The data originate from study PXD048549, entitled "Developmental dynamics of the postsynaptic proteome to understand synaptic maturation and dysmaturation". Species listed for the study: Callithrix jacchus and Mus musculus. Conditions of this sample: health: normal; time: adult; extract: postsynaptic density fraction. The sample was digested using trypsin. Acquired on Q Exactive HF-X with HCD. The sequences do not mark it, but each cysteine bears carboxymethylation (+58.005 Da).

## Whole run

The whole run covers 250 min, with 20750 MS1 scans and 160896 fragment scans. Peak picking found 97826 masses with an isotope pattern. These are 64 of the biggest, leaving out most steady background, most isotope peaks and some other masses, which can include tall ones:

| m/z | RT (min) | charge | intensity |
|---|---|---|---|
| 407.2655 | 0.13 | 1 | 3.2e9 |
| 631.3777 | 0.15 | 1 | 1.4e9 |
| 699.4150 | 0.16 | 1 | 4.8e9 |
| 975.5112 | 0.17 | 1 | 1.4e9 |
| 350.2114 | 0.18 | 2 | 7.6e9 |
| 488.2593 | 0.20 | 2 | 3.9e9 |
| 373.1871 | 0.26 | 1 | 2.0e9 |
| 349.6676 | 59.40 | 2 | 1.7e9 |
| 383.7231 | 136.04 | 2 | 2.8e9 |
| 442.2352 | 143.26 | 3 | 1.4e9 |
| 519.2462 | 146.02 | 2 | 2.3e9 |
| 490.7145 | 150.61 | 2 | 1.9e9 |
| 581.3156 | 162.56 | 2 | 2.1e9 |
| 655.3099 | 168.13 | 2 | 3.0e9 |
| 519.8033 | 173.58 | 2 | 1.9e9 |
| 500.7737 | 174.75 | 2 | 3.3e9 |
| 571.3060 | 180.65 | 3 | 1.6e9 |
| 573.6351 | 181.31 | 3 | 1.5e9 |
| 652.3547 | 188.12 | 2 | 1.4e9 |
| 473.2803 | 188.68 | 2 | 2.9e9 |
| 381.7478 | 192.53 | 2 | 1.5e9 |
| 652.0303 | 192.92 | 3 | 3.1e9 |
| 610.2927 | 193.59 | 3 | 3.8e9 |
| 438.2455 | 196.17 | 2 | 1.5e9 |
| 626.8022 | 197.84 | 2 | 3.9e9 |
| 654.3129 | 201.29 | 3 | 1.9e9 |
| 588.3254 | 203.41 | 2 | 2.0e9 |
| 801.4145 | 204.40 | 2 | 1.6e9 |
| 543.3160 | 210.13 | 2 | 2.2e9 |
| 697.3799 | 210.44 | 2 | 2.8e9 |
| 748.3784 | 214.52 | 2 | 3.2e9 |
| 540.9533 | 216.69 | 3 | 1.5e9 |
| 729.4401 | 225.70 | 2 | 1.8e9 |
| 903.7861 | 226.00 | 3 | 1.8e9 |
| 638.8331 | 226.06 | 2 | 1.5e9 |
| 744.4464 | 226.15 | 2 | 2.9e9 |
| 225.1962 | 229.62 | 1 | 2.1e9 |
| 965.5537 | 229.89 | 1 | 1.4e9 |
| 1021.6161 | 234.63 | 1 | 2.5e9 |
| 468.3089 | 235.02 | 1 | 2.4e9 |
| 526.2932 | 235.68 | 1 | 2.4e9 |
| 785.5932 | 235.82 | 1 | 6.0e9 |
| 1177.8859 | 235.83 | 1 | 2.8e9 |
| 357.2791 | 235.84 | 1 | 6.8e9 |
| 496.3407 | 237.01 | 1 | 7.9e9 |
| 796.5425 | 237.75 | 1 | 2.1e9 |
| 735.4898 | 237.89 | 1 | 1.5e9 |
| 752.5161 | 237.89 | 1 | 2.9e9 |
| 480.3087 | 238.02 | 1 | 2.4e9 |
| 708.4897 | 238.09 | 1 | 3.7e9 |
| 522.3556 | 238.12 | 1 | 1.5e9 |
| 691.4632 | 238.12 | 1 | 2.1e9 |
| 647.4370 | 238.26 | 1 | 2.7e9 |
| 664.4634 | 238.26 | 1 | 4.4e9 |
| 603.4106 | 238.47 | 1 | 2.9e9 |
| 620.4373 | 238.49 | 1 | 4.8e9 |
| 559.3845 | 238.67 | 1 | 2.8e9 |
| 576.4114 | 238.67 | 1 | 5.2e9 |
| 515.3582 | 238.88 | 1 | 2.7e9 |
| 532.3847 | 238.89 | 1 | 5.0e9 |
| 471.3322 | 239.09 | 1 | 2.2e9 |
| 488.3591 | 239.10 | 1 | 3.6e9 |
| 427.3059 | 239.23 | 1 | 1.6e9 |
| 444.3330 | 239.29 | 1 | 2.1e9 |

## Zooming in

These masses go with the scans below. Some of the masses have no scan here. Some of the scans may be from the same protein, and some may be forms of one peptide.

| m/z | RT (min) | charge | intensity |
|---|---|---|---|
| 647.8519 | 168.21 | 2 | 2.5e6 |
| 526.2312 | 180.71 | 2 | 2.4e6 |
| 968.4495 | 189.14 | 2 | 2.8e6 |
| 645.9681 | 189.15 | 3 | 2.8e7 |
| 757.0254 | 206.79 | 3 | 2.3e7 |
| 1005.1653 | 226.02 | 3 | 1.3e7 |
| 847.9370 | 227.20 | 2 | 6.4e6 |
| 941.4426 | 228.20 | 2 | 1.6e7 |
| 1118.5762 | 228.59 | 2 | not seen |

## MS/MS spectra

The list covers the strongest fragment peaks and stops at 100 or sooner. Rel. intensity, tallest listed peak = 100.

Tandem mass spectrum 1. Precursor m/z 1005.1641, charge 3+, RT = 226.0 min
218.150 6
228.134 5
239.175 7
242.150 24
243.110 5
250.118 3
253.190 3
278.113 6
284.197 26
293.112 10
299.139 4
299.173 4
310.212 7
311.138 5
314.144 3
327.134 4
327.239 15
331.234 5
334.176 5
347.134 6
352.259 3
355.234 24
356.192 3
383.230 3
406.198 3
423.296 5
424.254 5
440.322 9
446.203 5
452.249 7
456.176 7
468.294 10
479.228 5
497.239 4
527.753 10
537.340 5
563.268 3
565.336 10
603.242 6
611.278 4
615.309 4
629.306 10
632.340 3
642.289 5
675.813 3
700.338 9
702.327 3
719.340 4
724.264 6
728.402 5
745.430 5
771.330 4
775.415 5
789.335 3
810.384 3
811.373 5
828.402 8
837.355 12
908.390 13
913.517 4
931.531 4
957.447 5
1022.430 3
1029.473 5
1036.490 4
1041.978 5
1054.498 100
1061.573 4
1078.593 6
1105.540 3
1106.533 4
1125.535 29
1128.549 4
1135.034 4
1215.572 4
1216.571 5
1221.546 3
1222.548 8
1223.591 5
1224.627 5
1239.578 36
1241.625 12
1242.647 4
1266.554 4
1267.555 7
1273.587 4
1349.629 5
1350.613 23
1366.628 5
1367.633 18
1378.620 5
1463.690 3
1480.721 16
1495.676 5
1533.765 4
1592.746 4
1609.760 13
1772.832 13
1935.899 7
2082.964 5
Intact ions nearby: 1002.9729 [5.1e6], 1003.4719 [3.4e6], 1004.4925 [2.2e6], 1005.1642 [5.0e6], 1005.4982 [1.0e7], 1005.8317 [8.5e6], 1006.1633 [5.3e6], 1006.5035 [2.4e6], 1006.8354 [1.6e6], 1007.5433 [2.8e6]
Likeliest peptide: LGLALNYSVFYYEIQNAPEQACHLAK [near certain, 99%]
Peak assignments: 1054.50 [y9] | 1239.58 [y11] | 1125.54 [y10] | 284.20 [b3] | 355.23 [b4] | 242.15 [IQ internal] | 1350.61 [y12-NH3] | 1367.63 [y12] | 1480.72 [y13] | 327.24 [a4] | 1772.83 [y15] | 1609.76 [y14] | 527.75 [y9^2+] | 293.11 [YE internal] | 565.34 [b6-NH3] | 629.31 [y5] | 468.29 [y4] | 700.34 [y6] | 1222.55 [y11-NH3] | 828.40 [y7] | 456.18 [YYE internal] | 1935.90 [y16] | 1078.59 [b10] | 603.24 [FYYE internal] | 278.11 [NY internal] | 218.15 [y2] | 957.45 [y8] | 479.23 [y8^2+] | 2082.96 [y17] | 1216.57 [y20^2+] | 334.18 [SVF internal] | 811.37 [y7-NH3] | 243.11 [QN internal] | 728.40 [b7-NH3] | 1349.63 [y12-H2O] | 311.14 [FY internal] | 228.13 [LN internal] | 1041.98 [y17^2+] | 331.23 [y3] | 1224.63 [b11-NH3] | 745.43 [b7] | 1135.03 [y19^2+] | 913.52 [b9-H2O] | 299.17 [ALN internal] | 1036.49 [y9-H2O] | 1592.75 [y14-NH3] | 1273.59 [y21^2+] | 327.13 [YY internal] | 1061.57 [b10-NH3] | 497.24 [YSVF internal] | 299.14 [YY-CO internal] | 1533.77 [b13] | 931.53 [b9] | 314.14 [QNA internal] | 1463.69 [y13-NH3] | 250.12 [NY-CO internal] | 675.81 [y12-NH3^2+] | 406.20 [y7-NH3^2+] | 563.27 [y10^2+] | 356.19 [IQN internal]

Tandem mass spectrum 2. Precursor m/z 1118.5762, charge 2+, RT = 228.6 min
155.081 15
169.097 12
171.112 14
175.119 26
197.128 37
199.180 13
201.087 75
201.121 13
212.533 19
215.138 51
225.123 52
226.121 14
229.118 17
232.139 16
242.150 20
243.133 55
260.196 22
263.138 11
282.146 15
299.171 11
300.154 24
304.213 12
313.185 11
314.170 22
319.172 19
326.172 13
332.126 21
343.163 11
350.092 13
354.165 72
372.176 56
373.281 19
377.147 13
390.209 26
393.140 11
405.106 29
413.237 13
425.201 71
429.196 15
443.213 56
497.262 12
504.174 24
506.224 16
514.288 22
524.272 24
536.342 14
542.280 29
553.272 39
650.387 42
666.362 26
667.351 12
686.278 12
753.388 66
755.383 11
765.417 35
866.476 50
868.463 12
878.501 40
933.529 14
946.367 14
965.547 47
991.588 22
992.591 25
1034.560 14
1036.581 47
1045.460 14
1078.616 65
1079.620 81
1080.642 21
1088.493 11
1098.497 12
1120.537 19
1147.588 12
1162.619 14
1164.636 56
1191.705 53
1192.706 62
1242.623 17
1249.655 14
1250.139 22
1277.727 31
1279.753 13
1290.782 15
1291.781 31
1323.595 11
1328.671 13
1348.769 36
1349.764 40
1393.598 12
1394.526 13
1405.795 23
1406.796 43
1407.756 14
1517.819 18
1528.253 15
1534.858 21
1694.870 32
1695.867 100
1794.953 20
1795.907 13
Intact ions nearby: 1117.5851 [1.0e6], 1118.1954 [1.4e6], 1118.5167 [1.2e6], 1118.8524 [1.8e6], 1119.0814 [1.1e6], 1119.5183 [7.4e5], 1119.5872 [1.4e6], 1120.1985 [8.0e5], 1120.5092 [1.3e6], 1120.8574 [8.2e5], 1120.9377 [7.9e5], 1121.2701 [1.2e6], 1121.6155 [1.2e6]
Likeliest peptide: ELEAVCQDVLSLLDNYLIK [near certain, 99%]
Peak assignments: 1079.62 [y9 13C] | 354.17 [b3-H2O] | 425.20 [b4-H2O] | 1078.62 [y9] | 1192.71 [y10 13C] | 443.21 [b4] | 372.18 [b3] | 243.13 [b2] | 1191.71 [y10] | 225.12 [b2-H2O] | 215.14 [a2] | 650.39 [y5] | 878.50 [y7] | 765.42 [y6] | 1694.87 [y14] | 405.11 [CQD internal] | 542.28 [b5] | 992.59 [y8 13C] | 524.27 [b5-H2O] | 300.15 [EAV internal] | 504.17 [VCQD internal] | 1405.80 [y12] | 991.59 [y8] | 514.29 [a5] | 260.20 [y2] | 314.17 [LEA internal] | 332.13 [AVC internal] | 373.28 [y3] | 506.22 [LDNY internal] | 1290.78 [y11] | 282.15 [EAV-H2O internal] | 536.34 [y4] | 946.37 [b8] | 1045.46 [b9] | 413.24 [LEAV internal] | 343.16 [QDV internal] | 393.14 [DNY internal]

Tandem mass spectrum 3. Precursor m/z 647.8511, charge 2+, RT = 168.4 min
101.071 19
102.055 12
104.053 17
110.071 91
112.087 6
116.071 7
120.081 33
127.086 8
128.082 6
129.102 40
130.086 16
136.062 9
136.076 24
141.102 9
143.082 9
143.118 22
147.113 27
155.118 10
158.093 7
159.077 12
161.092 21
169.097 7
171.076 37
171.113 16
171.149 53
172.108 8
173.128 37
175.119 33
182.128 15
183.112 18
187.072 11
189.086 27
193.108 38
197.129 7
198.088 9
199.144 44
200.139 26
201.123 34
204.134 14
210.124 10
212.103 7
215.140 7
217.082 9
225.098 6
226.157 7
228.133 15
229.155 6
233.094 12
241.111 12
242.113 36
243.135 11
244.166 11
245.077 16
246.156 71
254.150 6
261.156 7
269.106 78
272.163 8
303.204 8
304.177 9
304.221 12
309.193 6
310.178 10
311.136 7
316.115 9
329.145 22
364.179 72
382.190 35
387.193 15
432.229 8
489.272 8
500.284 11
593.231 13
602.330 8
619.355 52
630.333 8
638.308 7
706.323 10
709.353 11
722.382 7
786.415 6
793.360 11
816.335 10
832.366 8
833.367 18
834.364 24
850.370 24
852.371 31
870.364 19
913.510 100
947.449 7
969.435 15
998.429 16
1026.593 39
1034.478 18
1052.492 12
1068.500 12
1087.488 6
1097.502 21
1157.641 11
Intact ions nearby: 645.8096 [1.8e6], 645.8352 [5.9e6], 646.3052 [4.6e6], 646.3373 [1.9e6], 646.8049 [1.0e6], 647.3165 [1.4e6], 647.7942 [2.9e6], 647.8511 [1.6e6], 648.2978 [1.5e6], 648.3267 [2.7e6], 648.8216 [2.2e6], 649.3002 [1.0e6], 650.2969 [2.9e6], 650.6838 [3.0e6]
Likeliest peptide: HMIPTEALQVR [very likely, 90%]
Peak assignments: 913.51 [y8] | 110.07 [immonium H] | 269.11 [b2] | 364.18 [b3-H2O] | 1026.59 [y9] | 382.19 [b3] | 175.12 [y1] | 101.07 [immonium Q] | 104.05 [immonium M] | 102.06 [immonium E] | 241.11 [a2] | 1157.64 [y10] | 158.09 [y1-NH3] | 112.09 [immonium R-NH3]

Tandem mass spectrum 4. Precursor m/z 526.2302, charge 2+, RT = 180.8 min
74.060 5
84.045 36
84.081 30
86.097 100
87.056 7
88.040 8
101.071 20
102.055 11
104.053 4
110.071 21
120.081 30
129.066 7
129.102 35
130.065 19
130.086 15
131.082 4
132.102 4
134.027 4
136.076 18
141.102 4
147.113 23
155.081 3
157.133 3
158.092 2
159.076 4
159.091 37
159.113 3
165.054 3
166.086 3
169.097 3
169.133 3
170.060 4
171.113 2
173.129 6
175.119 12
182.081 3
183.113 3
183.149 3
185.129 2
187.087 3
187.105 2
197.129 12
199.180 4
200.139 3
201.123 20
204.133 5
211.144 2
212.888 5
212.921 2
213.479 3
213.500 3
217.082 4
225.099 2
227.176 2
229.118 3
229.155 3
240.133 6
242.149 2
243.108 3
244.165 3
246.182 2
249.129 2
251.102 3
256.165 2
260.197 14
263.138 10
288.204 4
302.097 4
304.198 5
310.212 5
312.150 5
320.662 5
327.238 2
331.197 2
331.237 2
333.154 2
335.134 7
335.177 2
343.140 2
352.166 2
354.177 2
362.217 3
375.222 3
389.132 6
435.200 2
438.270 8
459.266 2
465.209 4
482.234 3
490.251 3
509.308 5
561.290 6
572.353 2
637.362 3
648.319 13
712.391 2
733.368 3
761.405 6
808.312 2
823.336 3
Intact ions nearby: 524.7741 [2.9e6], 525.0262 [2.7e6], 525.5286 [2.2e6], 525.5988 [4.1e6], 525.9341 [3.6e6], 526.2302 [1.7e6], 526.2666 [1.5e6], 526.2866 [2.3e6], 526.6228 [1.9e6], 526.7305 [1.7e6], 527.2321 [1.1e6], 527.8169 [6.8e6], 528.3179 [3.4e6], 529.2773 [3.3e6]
Likeliest peptide: DLNCLMER [likely, 65%]
Peak assignments: 86.10 [immonium L/I] | 84.05 [immonium E-H2O] | 201.12 [a2] | 175.12 [y1] | 102.06 [immonium E] | 88.04 [a1] | 87.06 [immonium N] | 104.05 [immonium M] | 823.34 [y6] | 229.12 [b2] | 435.20 [y3] | 158.09 [y1-NH3]

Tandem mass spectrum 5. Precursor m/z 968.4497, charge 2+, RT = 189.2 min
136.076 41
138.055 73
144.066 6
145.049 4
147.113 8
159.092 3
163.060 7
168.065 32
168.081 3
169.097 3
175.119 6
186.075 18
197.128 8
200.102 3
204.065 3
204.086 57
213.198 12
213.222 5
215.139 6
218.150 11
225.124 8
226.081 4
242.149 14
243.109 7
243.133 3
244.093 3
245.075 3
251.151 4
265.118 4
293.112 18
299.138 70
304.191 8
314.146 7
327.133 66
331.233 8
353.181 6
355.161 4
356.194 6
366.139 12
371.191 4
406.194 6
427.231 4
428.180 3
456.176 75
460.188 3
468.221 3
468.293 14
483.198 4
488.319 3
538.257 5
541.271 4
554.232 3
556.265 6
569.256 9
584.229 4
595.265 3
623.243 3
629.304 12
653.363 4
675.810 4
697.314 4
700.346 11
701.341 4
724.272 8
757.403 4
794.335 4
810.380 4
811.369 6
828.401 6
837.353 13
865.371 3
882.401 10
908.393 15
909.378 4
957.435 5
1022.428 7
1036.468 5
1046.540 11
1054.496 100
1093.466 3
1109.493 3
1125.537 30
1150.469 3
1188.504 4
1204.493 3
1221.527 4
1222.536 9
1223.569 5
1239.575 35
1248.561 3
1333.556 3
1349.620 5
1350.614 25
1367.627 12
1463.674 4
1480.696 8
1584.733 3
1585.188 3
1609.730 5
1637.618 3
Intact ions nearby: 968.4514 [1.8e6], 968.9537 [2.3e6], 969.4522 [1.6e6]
Relative to scan 1, the neutral mass is about 1077.59 Da lighter. Recurring here: scan 1's y6, y7, y8, y9, y10, y11, y12 and y13. Shifted by that mass: scan 1's b13 to 456.18 (b3 here).
Likeliest peptide: YYEIQNAPEQACHLAK [near certain, 99%]
Peak assignments: 1054.50 [y9] | 456.18 [b3] | 299.14 [a2] | 327.13 [b2] | 136.08 [immonium Y] | 1239.58 [y11] | 1125.54 [y10] | 1350.61 [y12-NH3] | 293.11 [YE internal] | 242.15 [IQ internal] | 468.29 [y4] | 1367.63 [y12] | 629.30 [y5] | 218.15 [y2] | 700.35 [y6] | 882.40 [b7] | 569.26 [b4] | 1222.54 [y11-NH3] | 225.12 [EI-H2O internal] | 147.11 [y1] | 1480.70 [y13] | 331.23 [y3] | 724.27 [PEQACH internal] | 314.15 [QNA internal] | 243.11 [QN internal] | 353.18 [EIQ-H2O internal] | 811.37 [b6] | 828.40 [y7] | 356.19 [IQN internal] | 406.19 [YEI internal] | 215.14 [EI-CO internal] | 957.44 [y8] | 1036.47 [y9-H2O] | 1349.62 [y12-H2O] | 371.19 [EIQ internal] | 697.31 [b5] | 1463.67 [y13-NH3] | 675.81 [y12-NH3^2+] | 483.20 [ACHL internal] | 355.16 [PEQ internal] | 265.12 [YE-CO internal] | 794.34 [b6-NH3] | 251.15 [HL internal] | 427.23 [IQNA internal] | 243.13 [EI internal] | 428.18 [a3] | 200.10 [QA internal] | 865.37 [b7-NH3] | 169.10 [AP internal]

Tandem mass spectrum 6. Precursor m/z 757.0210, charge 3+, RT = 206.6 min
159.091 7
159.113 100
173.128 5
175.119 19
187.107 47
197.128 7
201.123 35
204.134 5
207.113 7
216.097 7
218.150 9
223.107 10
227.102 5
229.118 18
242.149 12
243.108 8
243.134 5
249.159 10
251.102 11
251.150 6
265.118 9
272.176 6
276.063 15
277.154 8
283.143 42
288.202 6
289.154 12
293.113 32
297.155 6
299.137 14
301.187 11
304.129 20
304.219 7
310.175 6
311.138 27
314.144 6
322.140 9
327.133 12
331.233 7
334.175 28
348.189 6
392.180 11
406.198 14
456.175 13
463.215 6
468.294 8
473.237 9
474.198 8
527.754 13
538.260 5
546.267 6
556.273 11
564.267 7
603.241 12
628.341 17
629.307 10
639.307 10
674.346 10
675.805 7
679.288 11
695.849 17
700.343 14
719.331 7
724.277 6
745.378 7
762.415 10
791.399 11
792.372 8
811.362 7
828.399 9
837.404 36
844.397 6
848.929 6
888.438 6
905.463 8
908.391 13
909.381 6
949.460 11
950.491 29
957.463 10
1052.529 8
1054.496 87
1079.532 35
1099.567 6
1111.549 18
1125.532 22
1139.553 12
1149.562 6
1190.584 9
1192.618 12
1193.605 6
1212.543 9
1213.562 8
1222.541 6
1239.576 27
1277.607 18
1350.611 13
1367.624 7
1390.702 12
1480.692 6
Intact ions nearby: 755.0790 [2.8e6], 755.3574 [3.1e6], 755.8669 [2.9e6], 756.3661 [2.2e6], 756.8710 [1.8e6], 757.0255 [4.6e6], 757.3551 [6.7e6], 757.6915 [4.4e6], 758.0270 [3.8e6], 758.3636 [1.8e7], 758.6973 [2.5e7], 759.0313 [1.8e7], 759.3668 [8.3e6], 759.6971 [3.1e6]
Compared with scan 5, this peptide measures about 333.16 Da heavier. Recurring here: that scan's y4, y5, y6, y7, y9, y10, y11 and y12.
Likeliest peptide: SVFYYEIQNAPEQACHLAK [near certain, 99%]
Peak assignments: 159.11 [a2] | 1054.50 [y9] | 187.11 [b2] | 201.12 [y2-NH3] | 334.18 [b3] | 1239.58 [y11] | 1125.53 [y10] | 700.34 [y6] | 406.20 [YEI internal] | 456.18 [YYE internal] | 1350.61 [y12-NH3] | 527.75 [y9^2+] | 603.24 [FYYE internal] | 629.31 [y5] | 828.40 [y7] | 218.15 [y2] | 474.20 [FYY internal] | 468.29 [y4] | 1367.62 [y12] | 331.23 [y3] | 675.81 [y12-NH3^2+] | 1222.54 [y11-NH3] | 314.14 [QNA internal]

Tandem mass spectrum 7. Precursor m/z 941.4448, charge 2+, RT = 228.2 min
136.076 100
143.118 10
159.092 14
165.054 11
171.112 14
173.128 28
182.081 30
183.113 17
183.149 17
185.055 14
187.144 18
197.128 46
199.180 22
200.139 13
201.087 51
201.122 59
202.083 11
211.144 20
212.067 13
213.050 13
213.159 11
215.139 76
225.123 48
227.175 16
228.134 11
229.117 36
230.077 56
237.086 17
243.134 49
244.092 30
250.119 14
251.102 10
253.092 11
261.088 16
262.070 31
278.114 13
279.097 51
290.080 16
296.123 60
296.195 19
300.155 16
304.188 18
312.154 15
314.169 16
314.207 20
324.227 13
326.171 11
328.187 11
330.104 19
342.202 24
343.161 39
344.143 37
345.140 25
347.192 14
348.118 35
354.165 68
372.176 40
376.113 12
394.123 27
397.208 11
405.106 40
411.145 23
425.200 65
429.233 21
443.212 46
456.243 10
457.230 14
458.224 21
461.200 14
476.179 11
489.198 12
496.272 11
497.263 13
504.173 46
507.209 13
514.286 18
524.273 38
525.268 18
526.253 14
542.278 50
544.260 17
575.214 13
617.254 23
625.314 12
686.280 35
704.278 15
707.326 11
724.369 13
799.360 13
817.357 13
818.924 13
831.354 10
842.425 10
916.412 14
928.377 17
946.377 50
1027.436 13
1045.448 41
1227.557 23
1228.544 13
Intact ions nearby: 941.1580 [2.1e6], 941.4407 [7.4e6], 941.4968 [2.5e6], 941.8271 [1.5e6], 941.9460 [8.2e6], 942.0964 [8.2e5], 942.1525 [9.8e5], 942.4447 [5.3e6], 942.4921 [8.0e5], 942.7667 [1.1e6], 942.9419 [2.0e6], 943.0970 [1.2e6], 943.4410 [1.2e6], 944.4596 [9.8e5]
Relative to scan 2, this peptide measures about 354.26 Da lighter. Shared peaks include scan 2's b2, b3, b4, b5, b8 and b9. Shifted by that mass: that scan's y4 to 182.08 (y1 here), y5 to 296.12 (y2 here).
Likeliest peptide: ELEAVCQDVLSLLDNY [near certain, 99%]
Peak assignments: 136.08 [immonium Y] | 215.14 [a2] | 354.17 [b3-H2O] | 425.20 [b4-H2O] | 296.12 [y2] | 279.10 [y2-NH3] | 946.38 [b8] | 542.28 [b5] | 243.13 [b2] | 225.12 [b2-H2O] | 504.17 [VCQD internal] | 443.21 [b4] | 1045.45 [b9] | 405.11 [CQD internal] | 372.18 [b3] | 343.16 [QDV internal] | 524.27 [b5-H2O] | 182.08 [y1] | 394.12 [y3-NH3] | 342.20 [LLD internal] | 1227.56 [b11-H2O] | 429.23 [SLLD internal] | 314.21 [LSL internal] | 296.20 [LSL-H2O internal] | 514.29 [a5] | 928.38 [b8-H2O] | 314.17 [LEA internal] | 300.16 [EAV internal] | 1228.54 [b11-NH3] | 507.21 [y4-NH3] | 1027.44 [b9-H2O] | 278.11 [y2-H2O] | 328.19 [DVL internal] | 707.33 [y6-NH3] | 831.35 [b7] | 456.24 [QDVL internal]

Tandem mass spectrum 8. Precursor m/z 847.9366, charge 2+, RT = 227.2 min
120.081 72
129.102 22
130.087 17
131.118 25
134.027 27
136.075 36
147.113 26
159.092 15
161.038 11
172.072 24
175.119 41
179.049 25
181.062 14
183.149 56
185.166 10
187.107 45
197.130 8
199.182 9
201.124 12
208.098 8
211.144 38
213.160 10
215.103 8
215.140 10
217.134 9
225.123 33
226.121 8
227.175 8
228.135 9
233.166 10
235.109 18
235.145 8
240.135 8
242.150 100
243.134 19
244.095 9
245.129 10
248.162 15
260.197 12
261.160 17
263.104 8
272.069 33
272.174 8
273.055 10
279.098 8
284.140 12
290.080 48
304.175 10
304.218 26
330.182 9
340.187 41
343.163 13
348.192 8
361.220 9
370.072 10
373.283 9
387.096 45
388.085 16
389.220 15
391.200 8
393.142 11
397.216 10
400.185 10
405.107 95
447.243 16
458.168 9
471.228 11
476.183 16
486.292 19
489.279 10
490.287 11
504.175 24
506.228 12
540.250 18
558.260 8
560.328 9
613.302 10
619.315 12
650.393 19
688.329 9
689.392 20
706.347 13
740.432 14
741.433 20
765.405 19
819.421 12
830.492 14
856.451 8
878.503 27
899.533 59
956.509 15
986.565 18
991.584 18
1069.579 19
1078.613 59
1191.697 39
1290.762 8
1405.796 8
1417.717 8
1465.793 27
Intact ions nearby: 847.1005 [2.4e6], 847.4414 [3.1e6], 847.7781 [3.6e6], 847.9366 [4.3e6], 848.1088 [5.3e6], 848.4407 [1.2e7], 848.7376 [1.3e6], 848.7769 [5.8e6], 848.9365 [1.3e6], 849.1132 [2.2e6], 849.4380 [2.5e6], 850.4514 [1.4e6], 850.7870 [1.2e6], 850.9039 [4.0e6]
Relative to scan 2, the neutral mass is about 541.28 Da lighter. Recurring here: that scan's y5, y6, y7, y8, y9, y10, y11 and y12. Moved by the same mass: that scan's b9 to 504.18 (b4 here).
Likeliest peptide: CQDVLSLLDNYLIK [near certain, 99%]
Peak assignments: 405.11 [b3] | 1078.61 [y9] | 290.08 [b2] | 387.10 [b3-H2O] | 1191.70 [y10] | 136.08 [immonium Y] | 272.07 [b2-H2O] | 134.03 [a1] | 878.50 [y7] | 147.11 [y1] | 504.18 [b4] | 129.10 [y1-H2O] | 650.39 [y5] | 765.41 [y6] | 991.58 [y8] | 130.09 [y1-NH3] | 388.09 [b3-NH3] | 476.18 [a4] | 343.16 [QDV internal] | 260.20 [y2] | 506.23 [LDNY internal] | 393.14 [DNY internal] | 273.06 [b2-NH3] | 373.28 [y3] | 1290.76 [y11] | 391.20 [NYL internal] | 1405.80 [y12]

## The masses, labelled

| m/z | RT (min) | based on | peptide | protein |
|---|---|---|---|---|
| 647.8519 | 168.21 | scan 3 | HMIPTEALQVR | TIAM1 |
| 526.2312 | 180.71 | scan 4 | DLNCLMER (uncertain) | TIAM1, if the peptide is right |
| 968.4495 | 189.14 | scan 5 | YYEIQNAPEQACHLAK | Ywhag |
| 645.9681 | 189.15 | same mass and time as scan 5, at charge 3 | YYEIQNAPEQACHLAK | Ywhag |
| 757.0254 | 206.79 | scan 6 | SVFYYEIQNAPEQACHLAK | Ywhag |
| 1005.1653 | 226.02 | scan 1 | LGLALNYSVFYYEIQNAPEQACHLAK | Ywhag |
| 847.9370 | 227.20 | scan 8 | CQDVLSLLDNYLIK | Ywhag |
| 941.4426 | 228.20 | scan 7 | ELEAVCQDVLSLLDNY | Ywhag |
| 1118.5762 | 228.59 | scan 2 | ELEAVCQDVLSLLDNYLIK | Ywhag |

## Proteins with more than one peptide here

- Scans 1, 2, 5, 6, 7 and 8: 6 peptides of 14-3-3 protein gamma (Ywhag, P61982, Mus musculus). These scans cover residues 92-110 and 173-198 of its 247 residues.